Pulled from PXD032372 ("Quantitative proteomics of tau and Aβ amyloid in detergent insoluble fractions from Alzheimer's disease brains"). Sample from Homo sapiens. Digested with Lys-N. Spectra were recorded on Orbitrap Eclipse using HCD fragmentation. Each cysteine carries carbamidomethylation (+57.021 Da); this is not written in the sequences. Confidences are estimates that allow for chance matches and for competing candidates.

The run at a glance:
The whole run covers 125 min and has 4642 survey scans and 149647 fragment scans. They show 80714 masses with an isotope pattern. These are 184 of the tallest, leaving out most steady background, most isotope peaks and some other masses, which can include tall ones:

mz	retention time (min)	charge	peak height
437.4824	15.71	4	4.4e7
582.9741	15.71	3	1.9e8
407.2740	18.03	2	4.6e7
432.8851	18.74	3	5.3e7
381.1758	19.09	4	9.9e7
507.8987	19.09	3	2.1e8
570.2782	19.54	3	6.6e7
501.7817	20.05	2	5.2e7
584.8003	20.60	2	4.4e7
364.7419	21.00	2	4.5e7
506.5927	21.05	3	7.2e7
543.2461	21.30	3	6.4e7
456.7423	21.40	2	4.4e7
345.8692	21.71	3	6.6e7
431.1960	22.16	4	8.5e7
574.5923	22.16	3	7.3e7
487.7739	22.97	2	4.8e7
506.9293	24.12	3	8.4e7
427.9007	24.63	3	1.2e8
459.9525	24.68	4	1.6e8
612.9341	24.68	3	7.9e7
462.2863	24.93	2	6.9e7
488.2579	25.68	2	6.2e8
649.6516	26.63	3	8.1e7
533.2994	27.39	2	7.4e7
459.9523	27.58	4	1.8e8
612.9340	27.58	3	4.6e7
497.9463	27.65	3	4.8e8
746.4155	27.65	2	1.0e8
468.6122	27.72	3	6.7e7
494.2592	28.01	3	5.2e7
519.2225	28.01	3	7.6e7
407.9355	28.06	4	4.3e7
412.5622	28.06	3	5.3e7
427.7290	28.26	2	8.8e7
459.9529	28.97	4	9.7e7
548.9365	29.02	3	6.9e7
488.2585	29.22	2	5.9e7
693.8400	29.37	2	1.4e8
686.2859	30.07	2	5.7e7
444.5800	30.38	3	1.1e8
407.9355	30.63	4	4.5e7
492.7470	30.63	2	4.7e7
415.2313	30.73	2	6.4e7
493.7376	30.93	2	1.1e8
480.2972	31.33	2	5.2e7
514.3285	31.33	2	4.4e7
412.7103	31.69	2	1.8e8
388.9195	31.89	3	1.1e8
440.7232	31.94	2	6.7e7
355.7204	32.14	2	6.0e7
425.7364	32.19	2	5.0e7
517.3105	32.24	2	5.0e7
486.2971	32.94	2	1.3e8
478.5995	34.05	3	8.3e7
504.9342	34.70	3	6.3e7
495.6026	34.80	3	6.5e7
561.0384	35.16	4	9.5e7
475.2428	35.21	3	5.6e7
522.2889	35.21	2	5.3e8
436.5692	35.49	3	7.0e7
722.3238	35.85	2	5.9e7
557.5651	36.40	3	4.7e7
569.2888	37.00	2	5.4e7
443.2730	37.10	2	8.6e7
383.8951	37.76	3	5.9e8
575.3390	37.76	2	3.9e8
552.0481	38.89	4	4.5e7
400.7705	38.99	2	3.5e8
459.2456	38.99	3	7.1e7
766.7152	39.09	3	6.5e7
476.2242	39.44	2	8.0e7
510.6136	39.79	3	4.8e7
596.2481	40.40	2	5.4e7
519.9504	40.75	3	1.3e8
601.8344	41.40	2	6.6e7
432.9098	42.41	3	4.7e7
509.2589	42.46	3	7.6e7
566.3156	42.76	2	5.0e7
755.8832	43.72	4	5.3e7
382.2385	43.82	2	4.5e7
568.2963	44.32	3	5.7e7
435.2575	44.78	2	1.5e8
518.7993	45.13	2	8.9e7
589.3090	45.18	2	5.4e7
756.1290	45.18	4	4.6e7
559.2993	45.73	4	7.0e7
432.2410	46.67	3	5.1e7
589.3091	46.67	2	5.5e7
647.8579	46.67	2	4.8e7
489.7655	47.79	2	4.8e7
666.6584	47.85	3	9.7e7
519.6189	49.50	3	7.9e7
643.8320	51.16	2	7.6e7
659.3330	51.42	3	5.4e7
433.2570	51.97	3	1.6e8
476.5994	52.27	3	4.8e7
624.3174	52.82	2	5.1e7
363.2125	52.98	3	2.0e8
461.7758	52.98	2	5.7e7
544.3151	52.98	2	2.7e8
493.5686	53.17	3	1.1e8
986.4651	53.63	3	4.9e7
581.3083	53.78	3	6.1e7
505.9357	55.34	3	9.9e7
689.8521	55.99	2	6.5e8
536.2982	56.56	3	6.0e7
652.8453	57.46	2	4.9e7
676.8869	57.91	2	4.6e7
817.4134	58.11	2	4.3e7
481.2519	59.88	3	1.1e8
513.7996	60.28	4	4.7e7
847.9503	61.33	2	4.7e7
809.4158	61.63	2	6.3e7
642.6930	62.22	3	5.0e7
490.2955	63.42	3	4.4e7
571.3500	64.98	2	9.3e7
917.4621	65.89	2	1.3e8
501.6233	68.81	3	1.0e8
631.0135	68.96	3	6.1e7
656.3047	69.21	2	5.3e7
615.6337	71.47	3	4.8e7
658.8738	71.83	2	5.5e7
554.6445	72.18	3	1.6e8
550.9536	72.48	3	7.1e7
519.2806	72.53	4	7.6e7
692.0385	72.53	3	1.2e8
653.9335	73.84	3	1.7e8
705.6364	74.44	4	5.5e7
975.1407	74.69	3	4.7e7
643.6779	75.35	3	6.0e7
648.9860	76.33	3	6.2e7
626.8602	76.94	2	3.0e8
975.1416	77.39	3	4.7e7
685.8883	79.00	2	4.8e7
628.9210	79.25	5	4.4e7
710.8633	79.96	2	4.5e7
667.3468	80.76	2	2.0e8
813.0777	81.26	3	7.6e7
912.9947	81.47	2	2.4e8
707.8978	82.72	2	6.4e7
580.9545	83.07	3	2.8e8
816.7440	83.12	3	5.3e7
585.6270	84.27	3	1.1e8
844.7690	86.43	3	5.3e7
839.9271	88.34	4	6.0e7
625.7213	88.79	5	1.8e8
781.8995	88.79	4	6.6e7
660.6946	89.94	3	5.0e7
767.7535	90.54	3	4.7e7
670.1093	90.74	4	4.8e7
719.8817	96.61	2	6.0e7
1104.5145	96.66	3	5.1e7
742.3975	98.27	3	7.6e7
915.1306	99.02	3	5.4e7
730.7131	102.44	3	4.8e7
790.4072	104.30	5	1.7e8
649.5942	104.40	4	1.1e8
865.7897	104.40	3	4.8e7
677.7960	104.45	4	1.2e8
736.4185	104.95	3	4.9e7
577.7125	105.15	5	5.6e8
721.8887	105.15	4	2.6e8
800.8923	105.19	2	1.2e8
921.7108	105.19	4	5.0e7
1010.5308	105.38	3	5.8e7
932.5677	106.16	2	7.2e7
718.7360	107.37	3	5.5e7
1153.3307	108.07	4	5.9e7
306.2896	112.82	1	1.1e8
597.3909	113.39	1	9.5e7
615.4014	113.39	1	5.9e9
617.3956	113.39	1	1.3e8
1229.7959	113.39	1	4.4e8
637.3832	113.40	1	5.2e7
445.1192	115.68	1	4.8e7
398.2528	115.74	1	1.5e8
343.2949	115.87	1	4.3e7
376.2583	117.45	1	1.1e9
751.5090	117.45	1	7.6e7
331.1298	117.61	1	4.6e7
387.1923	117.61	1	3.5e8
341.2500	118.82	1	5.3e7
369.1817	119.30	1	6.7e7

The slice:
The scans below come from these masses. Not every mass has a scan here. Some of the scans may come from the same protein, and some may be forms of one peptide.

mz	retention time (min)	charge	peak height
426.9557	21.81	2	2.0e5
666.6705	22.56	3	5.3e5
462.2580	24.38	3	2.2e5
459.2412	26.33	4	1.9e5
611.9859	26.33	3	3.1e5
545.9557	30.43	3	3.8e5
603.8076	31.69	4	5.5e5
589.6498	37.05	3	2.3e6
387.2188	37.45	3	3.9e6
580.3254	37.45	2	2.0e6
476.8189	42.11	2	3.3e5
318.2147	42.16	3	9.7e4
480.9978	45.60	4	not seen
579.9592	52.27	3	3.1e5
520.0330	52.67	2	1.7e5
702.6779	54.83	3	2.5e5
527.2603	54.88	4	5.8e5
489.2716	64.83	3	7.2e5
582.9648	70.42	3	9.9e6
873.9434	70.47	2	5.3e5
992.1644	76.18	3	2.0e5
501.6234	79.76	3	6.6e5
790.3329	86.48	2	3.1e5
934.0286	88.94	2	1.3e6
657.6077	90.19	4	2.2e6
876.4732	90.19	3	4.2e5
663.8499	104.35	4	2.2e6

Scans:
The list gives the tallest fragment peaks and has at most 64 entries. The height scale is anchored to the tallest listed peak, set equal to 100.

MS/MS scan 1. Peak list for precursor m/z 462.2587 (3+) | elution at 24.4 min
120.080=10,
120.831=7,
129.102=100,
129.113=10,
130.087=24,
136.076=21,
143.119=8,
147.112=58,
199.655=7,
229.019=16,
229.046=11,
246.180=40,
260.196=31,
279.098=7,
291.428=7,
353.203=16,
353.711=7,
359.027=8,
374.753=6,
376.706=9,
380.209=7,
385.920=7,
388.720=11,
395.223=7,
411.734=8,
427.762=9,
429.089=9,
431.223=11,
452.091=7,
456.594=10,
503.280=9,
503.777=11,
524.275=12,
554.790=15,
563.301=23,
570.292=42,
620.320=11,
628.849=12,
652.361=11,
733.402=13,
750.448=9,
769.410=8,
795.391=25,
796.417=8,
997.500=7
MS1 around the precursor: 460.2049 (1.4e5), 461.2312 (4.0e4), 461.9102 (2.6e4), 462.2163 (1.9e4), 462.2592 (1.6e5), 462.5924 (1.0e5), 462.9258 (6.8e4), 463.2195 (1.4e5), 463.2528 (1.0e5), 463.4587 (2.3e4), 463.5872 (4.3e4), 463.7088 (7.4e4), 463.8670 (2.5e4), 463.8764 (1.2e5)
Top hit: KRYDGLKYDVK, 0.99
Protein: Translin (TSN, Q15631)
Peak identities: 129.102 y1-H2O, 129.113 imm R, 130.087 y1-NH3, 136.076 imm Y, 147.112 y1, 246.180 y2, 411.734 y7(2+), 503.777 b8-H2O(2+), 524.275 y4, 563.301 b4, 570.292 b9(2+), 620.320 b5, 652.361 y5, 733.402 b6

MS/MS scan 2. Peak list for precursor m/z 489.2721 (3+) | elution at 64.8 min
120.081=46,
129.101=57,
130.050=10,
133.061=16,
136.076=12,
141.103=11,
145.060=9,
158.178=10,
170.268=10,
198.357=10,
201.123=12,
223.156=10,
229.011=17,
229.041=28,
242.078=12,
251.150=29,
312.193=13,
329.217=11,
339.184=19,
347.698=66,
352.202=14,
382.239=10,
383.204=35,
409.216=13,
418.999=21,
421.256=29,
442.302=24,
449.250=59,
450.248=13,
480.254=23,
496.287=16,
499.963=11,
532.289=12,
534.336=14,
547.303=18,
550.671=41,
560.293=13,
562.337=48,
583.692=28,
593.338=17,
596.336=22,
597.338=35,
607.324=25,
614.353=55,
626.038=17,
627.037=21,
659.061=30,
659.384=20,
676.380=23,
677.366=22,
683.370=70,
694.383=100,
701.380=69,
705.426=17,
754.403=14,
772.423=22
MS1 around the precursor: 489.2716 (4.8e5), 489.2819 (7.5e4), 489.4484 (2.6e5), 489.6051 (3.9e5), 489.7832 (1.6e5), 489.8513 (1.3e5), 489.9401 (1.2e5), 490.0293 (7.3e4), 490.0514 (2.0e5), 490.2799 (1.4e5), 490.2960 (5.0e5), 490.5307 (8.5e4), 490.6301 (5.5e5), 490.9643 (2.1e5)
Top hit: KSLLGDSAPTLHLN, 0.99
Protein: Arf-GAP domain and FG repeat-containing protein 1 (AGFG1, P52594)
Peak identities: 133.061 y1, 201.123 SL internal, 223.156 LH-CO internal, 251.150 LH internal, 312.193 b3-NH3, 329.217 b3, 339.184 y6-NH3(2+), 347.698 y6(2+), 383.204 y3, 442.302 b4, 449.250 PTLH internal, 496.287 y4, 560.293 y11-H2O(2+), 562.337 PTLHL internal, 596.336 b6-H2O, 597.338 y5, 614.353 b6, 676.380 y6-H2O, 677.366 y6-NH3, 683.370 b7-H2O, 694.383 y6, 701.380 b7, 754.403 b8-H2O, 772.423 b8

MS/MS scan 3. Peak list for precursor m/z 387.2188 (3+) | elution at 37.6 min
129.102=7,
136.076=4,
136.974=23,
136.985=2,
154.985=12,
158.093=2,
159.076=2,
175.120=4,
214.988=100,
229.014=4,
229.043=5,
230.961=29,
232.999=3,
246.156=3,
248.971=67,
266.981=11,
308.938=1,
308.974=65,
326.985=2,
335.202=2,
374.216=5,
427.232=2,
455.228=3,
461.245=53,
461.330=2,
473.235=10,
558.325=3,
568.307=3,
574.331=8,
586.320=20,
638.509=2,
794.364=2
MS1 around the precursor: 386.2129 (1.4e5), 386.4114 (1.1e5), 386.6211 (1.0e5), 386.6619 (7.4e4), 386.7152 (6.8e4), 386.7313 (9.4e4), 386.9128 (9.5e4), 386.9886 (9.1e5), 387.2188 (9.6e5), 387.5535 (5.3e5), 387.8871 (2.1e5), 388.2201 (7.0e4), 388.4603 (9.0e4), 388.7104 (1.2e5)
Top hit: KSAADLISQAR, 0.99
Protein: Dihydropyrimidinase-related protein 3 (DPYSL3, Q14195)
Peak identities: 158.093 y1-NH3, 175.120 y1, 246.156 y2, 335.202 y6-H2O(2+), 374.216 y3, 455.228 b5-H2O, 461.245 y4, 473.235 b5, 558.325 a6, 568.307 b6-H2O, 574.331 y5, 586.320 b6

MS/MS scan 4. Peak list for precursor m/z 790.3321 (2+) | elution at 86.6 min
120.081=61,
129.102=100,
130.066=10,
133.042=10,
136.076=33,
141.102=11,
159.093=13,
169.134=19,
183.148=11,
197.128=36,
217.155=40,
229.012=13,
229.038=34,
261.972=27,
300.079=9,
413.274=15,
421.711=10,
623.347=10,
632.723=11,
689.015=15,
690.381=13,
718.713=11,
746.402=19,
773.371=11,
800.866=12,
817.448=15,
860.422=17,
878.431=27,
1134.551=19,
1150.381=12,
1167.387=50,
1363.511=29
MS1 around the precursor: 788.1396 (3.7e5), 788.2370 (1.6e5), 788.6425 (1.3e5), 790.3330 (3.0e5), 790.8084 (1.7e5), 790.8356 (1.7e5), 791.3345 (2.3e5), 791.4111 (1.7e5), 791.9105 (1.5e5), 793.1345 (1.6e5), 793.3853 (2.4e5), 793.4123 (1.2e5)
Top hit: unassigned

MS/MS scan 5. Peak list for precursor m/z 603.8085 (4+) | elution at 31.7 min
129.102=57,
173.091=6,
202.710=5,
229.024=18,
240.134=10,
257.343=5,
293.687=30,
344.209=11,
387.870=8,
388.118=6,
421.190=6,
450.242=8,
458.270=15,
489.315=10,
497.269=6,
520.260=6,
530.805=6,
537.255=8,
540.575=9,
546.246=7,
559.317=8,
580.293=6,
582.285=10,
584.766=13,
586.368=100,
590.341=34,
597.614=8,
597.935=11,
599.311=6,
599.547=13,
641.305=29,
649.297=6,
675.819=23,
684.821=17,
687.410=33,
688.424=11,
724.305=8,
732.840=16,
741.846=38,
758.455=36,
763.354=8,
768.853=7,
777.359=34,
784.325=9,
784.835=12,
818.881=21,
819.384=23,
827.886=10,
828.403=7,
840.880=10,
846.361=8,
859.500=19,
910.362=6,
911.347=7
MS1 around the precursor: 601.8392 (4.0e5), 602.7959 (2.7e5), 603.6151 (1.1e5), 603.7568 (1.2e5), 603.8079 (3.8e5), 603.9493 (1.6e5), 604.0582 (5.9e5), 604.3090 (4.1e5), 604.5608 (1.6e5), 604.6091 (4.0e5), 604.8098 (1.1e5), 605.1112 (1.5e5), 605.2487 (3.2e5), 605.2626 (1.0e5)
Top hit: KEAGLSQSHDDLSNATATPSVRK, 0.90
Protein: Phospholipid transfer protein C2CD2L (C2CD2L, O14523)
Peak identities: 129.102 y1-H2O, 173.091 AT internal, 240.134 b2-H2O, 293.687 y5(2+), 344.209 y6(2+), 489.315 y4, 584.766 b11(2+), 586.368 y5, 599.311 prec-H2O(4+), 599.547 prec-NH3(4+), 641.305 b12(2+), 675.819 b13-H2O(2+), 684.821 b13(2+), 687.410 y6, 732.840 b14-H2O(2+), 741.846 b14(2+), 758.455 y7, 768.853 b15-NH3(2+), 777.359 b15(2+), 818.881 b16-H2O(2+), 819.384 b16-NH3(2+), 827.886 b16(2+), 859.500 y8

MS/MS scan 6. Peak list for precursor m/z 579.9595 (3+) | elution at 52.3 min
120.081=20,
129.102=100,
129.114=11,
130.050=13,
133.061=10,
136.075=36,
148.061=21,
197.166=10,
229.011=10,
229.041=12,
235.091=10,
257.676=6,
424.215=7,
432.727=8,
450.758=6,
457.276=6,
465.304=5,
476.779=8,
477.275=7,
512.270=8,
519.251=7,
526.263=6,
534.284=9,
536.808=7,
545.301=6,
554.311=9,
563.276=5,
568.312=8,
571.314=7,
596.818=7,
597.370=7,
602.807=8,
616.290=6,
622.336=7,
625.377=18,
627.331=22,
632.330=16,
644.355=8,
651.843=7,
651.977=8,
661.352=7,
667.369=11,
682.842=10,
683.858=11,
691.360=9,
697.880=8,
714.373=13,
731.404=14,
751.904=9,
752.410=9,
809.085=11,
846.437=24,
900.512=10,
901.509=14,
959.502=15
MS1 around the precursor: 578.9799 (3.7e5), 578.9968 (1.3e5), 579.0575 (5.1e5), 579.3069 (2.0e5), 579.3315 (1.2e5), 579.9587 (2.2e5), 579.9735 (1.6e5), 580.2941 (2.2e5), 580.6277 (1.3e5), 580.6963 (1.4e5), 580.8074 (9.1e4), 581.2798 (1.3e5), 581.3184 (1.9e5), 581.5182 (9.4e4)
Top hit: KDDEKYLDVIRETN, 0.99
Protein: Myotubularin (MTM1, Q13496)
Peak identities: 129.114 imm R, 133.061 y1, 136.075 imm Y, 519.251 y4, 616.290 b5, 632.330 y5, 714.373 y6-NH3, 731.404 y6, 846.437 y7, 959.502 y8

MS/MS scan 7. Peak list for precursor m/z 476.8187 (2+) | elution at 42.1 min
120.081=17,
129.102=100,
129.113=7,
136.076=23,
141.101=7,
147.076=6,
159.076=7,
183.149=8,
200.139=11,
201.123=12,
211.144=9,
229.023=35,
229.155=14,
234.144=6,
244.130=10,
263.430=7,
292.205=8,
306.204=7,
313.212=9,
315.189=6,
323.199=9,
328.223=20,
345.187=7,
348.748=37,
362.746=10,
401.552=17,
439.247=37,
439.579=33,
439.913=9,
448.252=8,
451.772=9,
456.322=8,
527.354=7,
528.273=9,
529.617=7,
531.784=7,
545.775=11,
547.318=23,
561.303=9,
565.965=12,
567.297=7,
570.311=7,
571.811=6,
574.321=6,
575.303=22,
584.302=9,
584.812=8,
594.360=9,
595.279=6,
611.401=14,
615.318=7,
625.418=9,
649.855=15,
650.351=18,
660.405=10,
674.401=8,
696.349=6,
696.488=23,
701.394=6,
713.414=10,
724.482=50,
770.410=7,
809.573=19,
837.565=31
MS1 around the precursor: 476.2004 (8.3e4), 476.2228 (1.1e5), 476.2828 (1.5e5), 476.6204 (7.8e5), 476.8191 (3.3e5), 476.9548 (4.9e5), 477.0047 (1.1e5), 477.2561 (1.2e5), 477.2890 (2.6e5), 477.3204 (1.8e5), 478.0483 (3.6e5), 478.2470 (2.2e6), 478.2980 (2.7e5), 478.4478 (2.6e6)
Top hit: KRVQVILP, 0.90
Protein: Glia-derived nexin (SERPINE2, P07093)
Peak identities: 129.113 imm R, 211.144 y2-H2O, 229.155 y2, 306.204 b5(2+), 362.746 b6(2+), 611.401 b5, 696.488 a6, 724.482 b6, 809.573 a7, 837.565 b7

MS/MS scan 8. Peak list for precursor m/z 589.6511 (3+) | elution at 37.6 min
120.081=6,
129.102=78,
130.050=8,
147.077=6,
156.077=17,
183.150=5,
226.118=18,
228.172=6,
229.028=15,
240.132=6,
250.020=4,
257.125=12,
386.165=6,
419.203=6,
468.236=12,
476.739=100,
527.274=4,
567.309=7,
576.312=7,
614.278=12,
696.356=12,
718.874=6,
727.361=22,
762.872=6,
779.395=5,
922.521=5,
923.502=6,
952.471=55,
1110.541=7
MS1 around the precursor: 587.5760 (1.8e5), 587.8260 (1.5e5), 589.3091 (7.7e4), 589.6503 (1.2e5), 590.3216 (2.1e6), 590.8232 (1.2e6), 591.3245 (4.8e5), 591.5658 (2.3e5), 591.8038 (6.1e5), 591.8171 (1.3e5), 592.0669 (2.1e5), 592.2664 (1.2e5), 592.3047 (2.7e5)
Top hit: KKQLAM[+15.9949]VMRYGVNGVG, 0.35 or KKQLAMVM[+15.9949]RYGVNGVG, 0.20 or other, 0.45
Protein: Glia-derived nexin (SERPINE2, P07093), if the peptide is right
Peak identities (first sequence): 129.102 b2(2+), 476.739 y9(2+), 952.471 y9

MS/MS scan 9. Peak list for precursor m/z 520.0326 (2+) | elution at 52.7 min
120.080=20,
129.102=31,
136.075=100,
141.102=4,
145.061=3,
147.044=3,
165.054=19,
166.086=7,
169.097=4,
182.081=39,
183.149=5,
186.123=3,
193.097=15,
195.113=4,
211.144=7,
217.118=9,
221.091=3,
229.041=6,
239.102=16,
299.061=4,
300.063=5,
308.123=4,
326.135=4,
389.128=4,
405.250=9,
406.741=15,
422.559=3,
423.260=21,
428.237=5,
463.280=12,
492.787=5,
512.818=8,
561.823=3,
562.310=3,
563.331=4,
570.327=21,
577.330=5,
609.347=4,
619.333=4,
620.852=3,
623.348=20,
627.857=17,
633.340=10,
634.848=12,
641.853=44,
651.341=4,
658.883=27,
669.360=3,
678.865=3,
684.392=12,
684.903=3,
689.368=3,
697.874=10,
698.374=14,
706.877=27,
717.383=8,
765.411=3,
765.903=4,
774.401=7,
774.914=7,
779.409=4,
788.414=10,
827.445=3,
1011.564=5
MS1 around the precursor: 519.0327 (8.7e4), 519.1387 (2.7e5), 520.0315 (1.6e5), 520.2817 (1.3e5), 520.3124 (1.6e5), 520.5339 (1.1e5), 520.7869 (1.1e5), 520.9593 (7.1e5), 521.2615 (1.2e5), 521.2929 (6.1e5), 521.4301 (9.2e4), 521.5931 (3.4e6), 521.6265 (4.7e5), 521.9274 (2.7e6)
Top hit: unassigned

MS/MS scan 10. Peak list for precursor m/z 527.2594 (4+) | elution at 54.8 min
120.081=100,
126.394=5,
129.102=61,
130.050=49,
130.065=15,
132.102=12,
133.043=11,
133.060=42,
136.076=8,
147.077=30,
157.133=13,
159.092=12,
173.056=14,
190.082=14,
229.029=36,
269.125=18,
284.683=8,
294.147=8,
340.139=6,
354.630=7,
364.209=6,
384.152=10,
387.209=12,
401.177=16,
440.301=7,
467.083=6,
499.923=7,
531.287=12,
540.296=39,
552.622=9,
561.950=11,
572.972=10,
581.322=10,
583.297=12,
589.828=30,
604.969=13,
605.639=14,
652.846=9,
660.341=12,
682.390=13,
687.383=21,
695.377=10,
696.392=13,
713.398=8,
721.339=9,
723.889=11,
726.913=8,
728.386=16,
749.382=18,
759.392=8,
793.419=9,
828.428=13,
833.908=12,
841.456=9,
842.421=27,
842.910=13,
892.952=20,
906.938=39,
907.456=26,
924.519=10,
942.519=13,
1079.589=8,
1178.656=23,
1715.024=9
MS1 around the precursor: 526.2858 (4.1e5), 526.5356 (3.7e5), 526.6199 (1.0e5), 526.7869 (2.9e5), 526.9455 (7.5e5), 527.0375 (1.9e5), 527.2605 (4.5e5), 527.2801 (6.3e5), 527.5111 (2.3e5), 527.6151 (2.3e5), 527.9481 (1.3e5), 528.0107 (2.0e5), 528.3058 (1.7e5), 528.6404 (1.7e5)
Top hit: KTRQVCPLDNREWEFQ, 0.90
Protein: E3 ubiquitin-protein ligase RBX1 (RBX1, P62877)
Peak identities: 120.081 imm F, 130.050 y1-NH3, 133.043 imm C(cam), 147.077 y1, 159.092 imm W, 294.147 y2, 387.209 b6(2+), 499.923 b12(3+), 561.950 b13(3+), 604.969 b14(3+), 749.382 b12(2+), 833.908 b13-NH3(2+), 842.421 b13(2+), 906.938 b14(2+)
Probable second peptide in the scan: KIGSLDNITHVPGGGN [z=3] - 133.060 y1, 190.082 y2, 401.177 y5, 942.519 b9, 1079.589 b10, 1178.656 b11

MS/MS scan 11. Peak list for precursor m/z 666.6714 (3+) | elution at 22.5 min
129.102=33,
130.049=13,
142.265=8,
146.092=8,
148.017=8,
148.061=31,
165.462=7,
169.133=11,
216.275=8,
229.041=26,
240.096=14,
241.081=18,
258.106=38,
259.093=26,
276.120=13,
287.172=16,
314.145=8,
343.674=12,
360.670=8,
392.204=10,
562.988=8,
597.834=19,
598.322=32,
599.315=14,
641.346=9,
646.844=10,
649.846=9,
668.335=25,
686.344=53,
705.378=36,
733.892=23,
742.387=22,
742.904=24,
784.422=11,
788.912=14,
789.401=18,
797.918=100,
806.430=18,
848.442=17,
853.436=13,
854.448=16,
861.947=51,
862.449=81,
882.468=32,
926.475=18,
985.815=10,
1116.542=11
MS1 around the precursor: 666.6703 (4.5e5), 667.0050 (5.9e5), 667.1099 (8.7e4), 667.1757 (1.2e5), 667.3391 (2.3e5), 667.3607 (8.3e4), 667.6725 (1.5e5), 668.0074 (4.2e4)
Top hit: KGTPSQSPVVGRSQGQQQE, 0.99
Protein: Arf-GAP domain and FG repeat-containing protein 1 (AGFG1, P52594)
Peak identities: 130.049 y1-H2O, 148.061 y1, 258.106 y2-H2O, 259.093 y2-NH3, 276.120 y2, 287.172 b3, 314.145 QGQ internal, 343.674 b7(2+), 392.204 b8(2+), 597.834 b12(2+), 599.315 b6, 641.346 b13(2+), 668.335 b7-H2O, 686.344 b7, 705.378 b14(2+), 733.892 b15(2+), 788.912 b16-H2O(2+), 789.401 b16-NH3(2+), 797.918 b16(2+), 853.436 b17-NH3(2+), 861.947 b17(2+), 862.449 b17(2+) iso1, 882.468 b9, 1116.542 y10

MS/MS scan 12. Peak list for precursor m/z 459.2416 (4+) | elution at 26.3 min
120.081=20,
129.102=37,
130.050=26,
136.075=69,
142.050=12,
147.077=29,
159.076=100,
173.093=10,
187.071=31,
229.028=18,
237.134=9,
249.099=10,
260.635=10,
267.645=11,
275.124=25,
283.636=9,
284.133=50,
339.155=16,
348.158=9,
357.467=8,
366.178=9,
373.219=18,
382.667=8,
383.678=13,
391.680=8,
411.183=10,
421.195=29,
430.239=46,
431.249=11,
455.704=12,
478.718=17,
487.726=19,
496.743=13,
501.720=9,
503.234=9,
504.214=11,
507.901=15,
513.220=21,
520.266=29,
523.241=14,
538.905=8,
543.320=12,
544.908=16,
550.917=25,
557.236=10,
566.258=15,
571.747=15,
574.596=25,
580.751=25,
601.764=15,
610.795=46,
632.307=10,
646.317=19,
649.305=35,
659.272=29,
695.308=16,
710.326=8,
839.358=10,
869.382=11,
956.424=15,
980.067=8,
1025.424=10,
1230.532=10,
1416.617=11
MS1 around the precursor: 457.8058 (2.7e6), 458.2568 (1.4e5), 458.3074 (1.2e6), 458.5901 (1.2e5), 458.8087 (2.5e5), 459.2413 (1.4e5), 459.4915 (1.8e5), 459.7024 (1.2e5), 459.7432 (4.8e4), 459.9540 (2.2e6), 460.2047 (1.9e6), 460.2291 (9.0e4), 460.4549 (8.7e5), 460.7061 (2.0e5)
Top hit: KSSQGSRSSSLDALGPTR, 0.90
Protein: Uncharacterized protein C1orf198 (C1orf198, Q9H425)
Peak identities: 373.219 y3, 430.239 y4, 496.743 b10(2+), 520.266 b16(3+), 543.320 y5, 610.795 b12(2+), 646.317 b13(2+)

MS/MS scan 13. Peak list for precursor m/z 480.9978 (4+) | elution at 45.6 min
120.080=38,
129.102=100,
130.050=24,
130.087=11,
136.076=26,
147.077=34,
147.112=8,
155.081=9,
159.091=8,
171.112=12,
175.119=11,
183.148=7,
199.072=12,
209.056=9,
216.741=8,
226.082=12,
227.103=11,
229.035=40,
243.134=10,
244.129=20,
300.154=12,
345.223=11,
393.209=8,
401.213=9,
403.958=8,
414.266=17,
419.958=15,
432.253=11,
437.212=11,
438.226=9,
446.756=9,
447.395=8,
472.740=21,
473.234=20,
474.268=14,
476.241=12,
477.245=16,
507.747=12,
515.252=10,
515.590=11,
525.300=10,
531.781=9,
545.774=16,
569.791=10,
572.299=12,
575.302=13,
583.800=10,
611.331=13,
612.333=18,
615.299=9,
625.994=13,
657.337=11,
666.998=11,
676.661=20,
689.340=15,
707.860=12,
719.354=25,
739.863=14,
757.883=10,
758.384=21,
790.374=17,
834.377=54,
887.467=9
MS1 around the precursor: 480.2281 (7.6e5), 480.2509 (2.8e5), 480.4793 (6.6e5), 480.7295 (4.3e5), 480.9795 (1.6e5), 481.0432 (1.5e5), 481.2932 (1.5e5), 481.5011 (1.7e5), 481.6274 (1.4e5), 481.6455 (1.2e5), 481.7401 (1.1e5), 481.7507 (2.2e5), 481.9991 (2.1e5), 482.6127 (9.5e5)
Top hit: no peptide assigned

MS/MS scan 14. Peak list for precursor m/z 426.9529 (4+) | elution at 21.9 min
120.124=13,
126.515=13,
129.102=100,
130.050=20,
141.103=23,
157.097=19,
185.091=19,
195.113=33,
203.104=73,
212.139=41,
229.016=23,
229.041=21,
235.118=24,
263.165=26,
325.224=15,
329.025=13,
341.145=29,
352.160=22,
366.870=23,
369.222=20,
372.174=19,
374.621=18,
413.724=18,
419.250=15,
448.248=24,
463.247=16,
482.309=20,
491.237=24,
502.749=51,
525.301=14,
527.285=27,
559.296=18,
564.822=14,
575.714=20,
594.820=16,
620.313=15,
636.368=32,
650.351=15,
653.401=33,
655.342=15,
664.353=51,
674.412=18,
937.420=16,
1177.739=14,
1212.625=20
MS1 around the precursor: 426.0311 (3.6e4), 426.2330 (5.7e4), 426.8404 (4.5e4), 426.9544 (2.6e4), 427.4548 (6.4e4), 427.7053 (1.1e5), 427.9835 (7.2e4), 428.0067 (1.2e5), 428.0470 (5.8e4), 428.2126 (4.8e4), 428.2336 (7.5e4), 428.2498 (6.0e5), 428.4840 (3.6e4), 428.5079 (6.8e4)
Top hit: no confident match

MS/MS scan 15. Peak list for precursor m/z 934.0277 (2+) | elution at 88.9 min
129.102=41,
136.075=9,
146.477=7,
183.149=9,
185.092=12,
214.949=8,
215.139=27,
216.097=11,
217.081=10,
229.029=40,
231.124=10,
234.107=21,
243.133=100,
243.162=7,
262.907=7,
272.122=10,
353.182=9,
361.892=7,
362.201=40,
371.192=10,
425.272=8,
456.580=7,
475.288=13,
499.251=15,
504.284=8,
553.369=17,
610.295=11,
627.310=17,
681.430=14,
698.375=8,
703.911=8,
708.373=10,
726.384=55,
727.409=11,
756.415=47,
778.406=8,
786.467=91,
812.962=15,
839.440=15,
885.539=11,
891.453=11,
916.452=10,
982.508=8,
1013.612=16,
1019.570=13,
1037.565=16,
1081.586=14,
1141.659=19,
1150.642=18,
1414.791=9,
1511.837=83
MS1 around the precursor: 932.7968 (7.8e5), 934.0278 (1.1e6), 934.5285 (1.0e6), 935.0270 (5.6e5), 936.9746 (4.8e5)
Top hit: IEIPSSVQQVPTIIKQS, 0.99
Protein: Neural cell adhesion molecule L1-like protein (CHL1, O00533)
Peak identities: 185.092 PS internal, 215.139 a2, 216.097 y2-H2O, 217.081 y2-NH3, 234.107 y2, 243.133 b2, 272.122 PSS internal, 362.201 y3, 371.192 PSSV internal, 425.272 PTII internal, 475.288 y4, 499.251 PSSVQ internal, 553.369 PTIIK internal, 627.310 PSSVQQ internal, 681.430 PTIIKQ internal, 756.415 y14(2+), 786.467 y7, 812.962 y15(2+), 885.539 y8, 982.508 b9, 1013.612 y9, 1081.586 b10, 1141.659 y10, 1414.791 y13, 1511.837 y14

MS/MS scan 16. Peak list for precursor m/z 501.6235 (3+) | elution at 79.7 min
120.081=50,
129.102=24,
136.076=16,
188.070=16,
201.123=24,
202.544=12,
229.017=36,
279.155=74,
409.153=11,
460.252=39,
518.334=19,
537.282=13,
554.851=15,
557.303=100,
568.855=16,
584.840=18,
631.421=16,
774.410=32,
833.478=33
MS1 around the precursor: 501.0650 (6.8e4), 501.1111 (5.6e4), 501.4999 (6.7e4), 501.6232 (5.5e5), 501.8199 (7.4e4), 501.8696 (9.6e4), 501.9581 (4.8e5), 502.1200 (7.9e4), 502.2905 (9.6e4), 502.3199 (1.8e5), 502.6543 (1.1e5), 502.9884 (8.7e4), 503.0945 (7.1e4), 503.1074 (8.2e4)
Top hit: KYLLLSDLPGVRE, 0.90
Protein: ATP synthase subunit s, mitochondrial (DMAC2L, Q99766)
Peak identities: 136.076 imm Y, 201.123 LS internal, 279.155 y5(2+), 460.252 y4, 518.334 b4, 557.303 y5, 631.421 b5, 833.478 b7

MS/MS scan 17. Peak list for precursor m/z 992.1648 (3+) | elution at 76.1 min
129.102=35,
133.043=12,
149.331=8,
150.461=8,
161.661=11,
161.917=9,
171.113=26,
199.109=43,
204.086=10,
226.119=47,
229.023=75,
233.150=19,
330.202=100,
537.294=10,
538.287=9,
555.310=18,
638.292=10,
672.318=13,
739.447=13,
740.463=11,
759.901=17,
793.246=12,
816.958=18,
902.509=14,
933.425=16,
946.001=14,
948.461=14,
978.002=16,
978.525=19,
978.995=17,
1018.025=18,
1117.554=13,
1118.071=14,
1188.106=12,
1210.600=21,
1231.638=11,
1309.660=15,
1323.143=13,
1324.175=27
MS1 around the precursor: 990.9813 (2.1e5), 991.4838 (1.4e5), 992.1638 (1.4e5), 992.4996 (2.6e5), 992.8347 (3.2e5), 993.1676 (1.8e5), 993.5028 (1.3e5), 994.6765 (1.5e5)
Top hit: KKPQSAVYSTGSNGILLCEAEGEPQPTI, 0.90
Protein: Neural cell adhesion molecule L1-like protein (CHL1, O00533)
Peak identities: 129.102 b2(2+), 133.043 imm C(cam), 233.150 y2, 330.202 y3, 537.294 y5-H2O, 538.287 y5-NH3, 555.310 y5, 739.447 b7, 759.901 b15(2+), 902.509 b8, 1117.554 b21(2+), 1210.600 b23(2+), 1323.143 b25(2+)

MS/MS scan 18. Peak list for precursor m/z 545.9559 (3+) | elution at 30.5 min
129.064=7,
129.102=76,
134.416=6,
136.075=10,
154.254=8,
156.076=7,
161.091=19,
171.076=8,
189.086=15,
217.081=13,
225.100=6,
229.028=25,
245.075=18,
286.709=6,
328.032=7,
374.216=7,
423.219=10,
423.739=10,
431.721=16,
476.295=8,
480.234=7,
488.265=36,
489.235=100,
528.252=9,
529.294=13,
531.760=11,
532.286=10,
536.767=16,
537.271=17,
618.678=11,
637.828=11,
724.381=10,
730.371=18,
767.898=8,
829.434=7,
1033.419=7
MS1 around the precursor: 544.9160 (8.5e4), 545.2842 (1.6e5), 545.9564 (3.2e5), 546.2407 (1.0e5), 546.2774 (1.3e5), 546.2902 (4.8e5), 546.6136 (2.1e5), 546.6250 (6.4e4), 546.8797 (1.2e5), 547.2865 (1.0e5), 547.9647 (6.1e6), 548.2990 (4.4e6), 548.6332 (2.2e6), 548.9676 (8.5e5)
Top hit: unidentified

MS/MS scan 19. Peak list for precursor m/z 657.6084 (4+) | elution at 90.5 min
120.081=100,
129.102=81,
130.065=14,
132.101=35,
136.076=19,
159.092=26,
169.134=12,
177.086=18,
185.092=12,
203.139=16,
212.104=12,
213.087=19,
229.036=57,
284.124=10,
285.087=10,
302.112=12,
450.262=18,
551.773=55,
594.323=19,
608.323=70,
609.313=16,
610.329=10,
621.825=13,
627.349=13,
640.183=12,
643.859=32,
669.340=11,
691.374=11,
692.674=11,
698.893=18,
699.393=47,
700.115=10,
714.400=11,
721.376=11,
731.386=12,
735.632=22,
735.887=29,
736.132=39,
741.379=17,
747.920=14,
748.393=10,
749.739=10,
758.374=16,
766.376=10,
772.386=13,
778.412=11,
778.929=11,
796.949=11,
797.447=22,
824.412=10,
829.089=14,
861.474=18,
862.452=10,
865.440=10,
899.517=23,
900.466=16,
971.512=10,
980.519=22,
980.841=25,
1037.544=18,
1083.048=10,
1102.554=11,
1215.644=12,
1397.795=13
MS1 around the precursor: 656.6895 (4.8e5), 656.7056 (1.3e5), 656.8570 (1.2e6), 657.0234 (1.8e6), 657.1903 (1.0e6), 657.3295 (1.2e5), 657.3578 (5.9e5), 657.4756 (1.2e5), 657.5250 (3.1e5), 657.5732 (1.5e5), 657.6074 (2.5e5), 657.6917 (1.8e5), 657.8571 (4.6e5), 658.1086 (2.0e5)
Top hit: KGRISVGSDSDLVIWDPDAVKIVSA, 0.90
Protein: Dihydropyrimidinase-related protein 3 (DPYSL3, Q14195)
Peak identities: 159.092 imm W, 177.086 y2, 450.262 y9(2+), 551.773 b11(2+), 608.323 b12(2+), 609.313 b17(3+), 714.400 b14(2+), 899.517 y9, 1102.554 b11, 1215.644 b12

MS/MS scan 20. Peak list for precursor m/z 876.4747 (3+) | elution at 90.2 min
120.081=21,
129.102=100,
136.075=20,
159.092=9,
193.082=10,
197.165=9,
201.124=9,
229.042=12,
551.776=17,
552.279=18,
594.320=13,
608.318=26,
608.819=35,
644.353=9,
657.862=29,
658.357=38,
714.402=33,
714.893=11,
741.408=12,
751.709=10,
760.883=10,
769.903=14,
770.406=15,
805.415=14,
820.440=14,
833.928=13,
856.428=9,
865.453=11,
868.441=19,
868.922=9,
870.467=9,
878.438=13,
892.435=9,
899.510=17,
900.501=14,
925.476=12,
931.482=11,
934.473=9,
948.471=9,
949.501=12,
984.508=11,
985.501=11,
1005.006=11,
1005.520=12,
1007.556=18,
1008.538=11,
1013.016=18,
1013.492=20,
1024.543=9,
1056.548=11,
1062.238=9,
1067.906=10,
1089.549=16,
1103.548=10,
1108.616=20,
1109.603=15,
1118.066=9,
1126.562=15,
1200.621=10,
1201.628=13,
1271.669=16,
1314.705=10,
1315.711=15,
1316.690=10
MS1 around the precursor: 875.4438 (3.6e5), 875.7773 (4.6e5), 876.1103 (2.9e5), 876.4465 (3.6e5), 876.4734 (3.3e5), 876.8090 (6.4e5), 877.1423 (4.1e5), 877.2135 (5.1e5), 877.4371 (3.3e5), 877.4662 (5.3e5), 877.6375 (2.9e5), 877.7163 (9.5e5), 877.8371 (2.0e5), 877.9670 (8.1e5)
Same neutral mass as scan 19, in a different charge state and at about the same time. Shared peaks include that scan's b11(2+), b12(2+), b14(2+) and y9.
Top hit: KGRISVGSDSDLVIWDPDAVKIVSA, 0.90
Protein: Dihydropyrimidinase-related protein 3 (DPYSL3, Q14195)
Peak identities: 159.092 imm W, 551.776 b11(2+), 552.279 b11(2+) iso1, 608.318 b12(2+), 608.819 b12(2+) iso1, 657.862 b13(2+), 714.402 b14(2+), 856.428 b16-NH3(2+), 870.467 prec-H2O(3+), 899.510 y9, 900.501 b9, 985.501 y19-NH3(2+), 1200.621 y11, 1201.628 y11 iso1, 1314.705 b13, 1315.711 b13 iso1

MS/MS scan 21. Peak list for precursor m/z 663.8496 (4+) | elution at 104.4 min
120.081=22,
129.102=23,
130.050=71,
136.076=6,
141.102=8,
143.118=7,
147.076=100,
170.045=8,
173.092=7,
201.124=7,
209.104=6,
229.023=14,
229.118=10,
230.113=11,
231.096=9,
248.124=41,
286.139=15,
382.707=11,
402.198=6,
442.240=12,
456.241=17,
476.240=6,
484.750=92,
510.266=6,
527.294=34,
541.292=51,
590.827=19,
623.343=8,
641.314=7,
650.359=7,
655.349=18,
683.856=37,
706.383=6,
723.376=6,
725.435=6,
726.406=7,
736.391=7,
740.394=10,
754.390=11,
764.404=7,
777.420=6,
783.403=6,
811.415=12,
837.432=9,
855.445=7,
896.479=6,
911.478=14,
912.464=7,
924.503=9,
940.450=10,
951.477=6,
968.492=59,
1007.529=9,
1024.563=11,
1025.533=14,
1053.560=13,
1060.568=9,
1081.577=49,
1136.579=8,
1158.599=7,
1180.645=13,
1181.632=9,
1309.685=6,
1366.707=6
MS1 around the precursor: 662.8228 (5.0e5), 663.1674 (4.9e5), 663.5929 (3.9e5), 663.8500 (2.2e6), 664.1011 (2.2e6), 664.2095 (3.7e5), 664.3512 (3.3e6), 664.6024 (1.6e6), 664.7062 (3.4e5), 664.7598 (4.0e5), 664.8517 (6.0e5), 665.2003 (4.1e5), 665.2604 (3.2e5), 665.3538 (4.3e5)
Top hit: not identified

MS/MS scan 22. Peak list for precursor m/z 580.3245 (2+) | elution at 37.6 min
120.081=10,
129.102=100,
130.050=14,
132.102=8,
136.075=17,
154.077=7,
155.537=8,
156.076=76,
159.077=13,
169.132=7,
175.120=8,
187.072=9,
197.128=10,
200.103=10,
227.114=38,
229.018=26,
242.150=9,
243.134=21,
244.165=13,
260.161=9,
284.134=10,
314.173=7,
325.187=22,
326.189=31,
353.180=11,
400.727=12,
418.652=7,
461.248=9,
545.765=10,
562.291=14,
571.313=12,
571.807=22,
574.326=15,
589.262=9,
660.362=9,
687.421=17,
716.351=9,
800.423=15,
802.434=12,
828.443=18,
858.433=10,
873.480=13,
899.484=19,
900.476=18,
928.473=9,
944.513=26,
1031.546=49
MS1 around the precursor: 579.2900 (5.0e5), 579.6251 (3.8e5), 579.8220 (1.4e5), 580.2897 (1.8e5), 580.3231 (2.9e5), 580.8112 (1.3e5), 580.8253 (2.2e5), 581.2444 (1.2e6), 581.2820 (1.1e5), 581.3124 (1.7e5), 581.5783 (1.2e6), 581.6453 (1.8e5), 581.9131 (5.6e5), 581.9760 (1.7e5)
The same neutral mass as scan 3, at another charge and at about the same time. Recurring here: that scan's y1, y4 and y5.
Top hit: KSAADLISQAR, 0.99
Protein: Dihydropyrimidinase-related protein 3 (DPYSL3, Q14195)
Peak identities: 175.120 y1, 461.248 y4, 571.313 prec-H2O(2+), 571.807 prec-NH3(2+), 574.326 y5, 687.421 y6, 802.434 y7, 873.480 y8, 944.513 y9, 1031.546 y10

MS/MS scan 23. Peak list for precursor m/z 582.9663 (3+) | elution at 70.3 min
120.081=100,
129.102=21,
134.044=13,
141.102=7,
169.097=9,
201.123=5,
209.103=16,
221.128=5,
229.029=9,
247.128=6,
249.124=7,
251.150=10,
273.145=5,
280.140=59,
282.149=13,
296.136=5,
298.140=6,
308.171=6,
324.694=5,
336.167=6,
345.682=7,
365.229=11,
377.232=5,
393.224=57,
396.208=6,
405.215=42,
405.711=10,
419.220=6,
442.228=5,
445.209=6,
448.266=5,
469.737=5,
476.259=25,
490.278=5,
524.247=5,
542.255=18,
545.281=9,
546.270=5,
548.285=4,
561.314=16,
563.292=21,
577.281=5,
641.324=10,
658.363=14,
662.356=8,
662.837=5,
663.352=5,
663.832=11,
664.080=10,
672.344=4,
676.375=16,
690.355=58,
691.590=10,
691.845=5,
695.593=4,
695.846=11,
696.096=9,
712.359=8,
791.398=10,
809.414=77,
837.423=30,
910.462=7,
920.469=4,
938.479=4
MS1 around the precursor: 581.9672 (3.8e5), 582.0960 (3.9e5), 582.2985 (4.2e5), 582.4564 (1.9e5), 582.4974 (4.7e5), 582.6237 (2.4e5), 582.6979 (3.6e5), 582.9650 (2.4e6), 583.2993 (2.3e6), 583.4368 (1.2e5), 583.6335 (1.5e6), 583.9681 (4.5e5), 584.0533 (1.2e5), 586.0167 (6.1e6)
Top hit: AAHLPAEFTPAVHASLD, 0.90
Protein: Hemoglobin subunit alpha (HBA1, P69905) (or a close relative)
Peak identities: 120.081 imm F, 134.044 y1, 141.102 PA-CO internal, 169.097 PA internal, 201.123 SL internal, 209.103 AH internal, 221.128 FT-CO internal, 247.128 y2, 249.124 FT internal, 251.150 HL internal, 280.140 b3, 296.136 HAS internal, 298.140 PAE internal, 308.171 AVH internal, 345.682 b7(2+), 365.229 a4, 393.224 b4, 396.208 y8-H2O(2+), 405.215 y8(2+), 419.220 b8(2+), 445.209 PAEF internal, 469.737 b9(2+), 476.259 PAVHA internal, 490.278 b5, 524.247 y5-H2O, 542.255 y5, 561.314 b6, 563.292 PAVHAS internal, 641.324 y6, 662.356 a7, 662.837 b13-H2O(2+), 672.344 b7-H2O, 690.355 b7, 712.359 y7, 791.398 y8-H2O, 809.414 y8, 837.423 b8, 910.462 y9, 920.469 b9-H2O, 938.479 b9

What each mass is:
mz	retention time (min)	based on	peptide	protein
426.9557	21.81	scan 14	no label	-
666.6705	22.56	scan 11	KGTPSQSPVVGRSQGQQQE	AGFG1
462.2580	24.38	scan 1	KRYDGLKYDVK	TSN
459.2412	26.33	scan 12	KSSQGSRSSSLDALGPTR	C1orf198
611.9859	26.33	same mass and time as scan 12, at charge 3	KSSQGSRSSSLDALGPTR	C1orf198
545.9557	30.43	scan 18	no label	-
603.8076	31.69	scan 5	KEAGLSQSHDDLSNATATPSVRK	C2CD2L
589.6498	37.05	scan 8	KKQLAM[+15.9949]VMRYGVNGVG (only a guess)	SERPINE2, if the peptide is right
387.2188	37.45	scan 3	KSAADLISQAR	DPYSL3
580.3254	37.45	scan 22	KSAADLISQAR	DPYSL3
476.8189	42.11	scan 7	KRVQVILP	SERPINE2
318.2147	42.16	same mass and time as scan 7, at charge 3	KRVQVILP	SERPINE2
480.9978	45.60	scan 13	no label	-
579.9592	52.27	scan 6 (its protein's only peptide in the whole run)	KDDEKYLDVIRETN	MTM1 (rests on one peptide)
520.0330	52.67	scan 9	no label	-
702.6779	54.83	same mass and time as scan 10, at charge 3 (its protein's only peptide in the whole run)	KTRQVCPLDNREWEFQ	RBX1 (rests on one peptide)
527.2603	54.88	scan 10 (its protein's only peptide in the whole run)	KTRQVCPLDNREWEFQ	RBX1 (rests on one peptide)
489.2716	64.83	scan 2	KSLLGDSAPTLHLN	AGFG1
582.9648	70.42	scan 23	AAHLPAEFTPAVHASLD	HBA1 (or a close relative)
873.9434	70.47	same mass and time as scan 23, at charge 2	AAHLPAEFTPAVHASLD	HBA1 (or a close relative)
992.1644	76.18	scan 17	KKPQSAVYSTGSNGILLCEAEGEPQPTI	CHL1
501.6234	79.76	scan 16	KYLLLSDLPGVRE	DMAC2L
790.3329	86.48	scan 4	no label	-
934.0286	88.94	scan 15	IEIPSSVQQVPTIIKQS	CHL1
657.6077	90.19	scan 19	KGRISVGSDSDLVIWDPDAVKIVSA	DPYSL3
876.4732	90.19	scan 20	KGRISVGSDSDLVIWDPDAVKIVSA	DPYSL3
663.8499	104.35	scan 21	no label	-

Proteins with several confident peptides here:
- Scans 2 and 11: 2 peptides of Arf-GAP domain and FG repeat-containing protein 1 (AGFG1, P52594). These scans cover residues 161-193 of its 562 residues.
- Scans 3, 19, 20 and 22: 2 peptides of Dihydropyrimidinase-related protein 3 (DPYSL3, Q14195). These scans cover residues 258-268 and 398-422 of its 570 residues.
- Scans 15 and 17: 2 peptides of Neural cell adhesion molecule L1-like protein (CHL1, O00533). These scans cover residues 25-41 and 335-362 of its 1208 residues.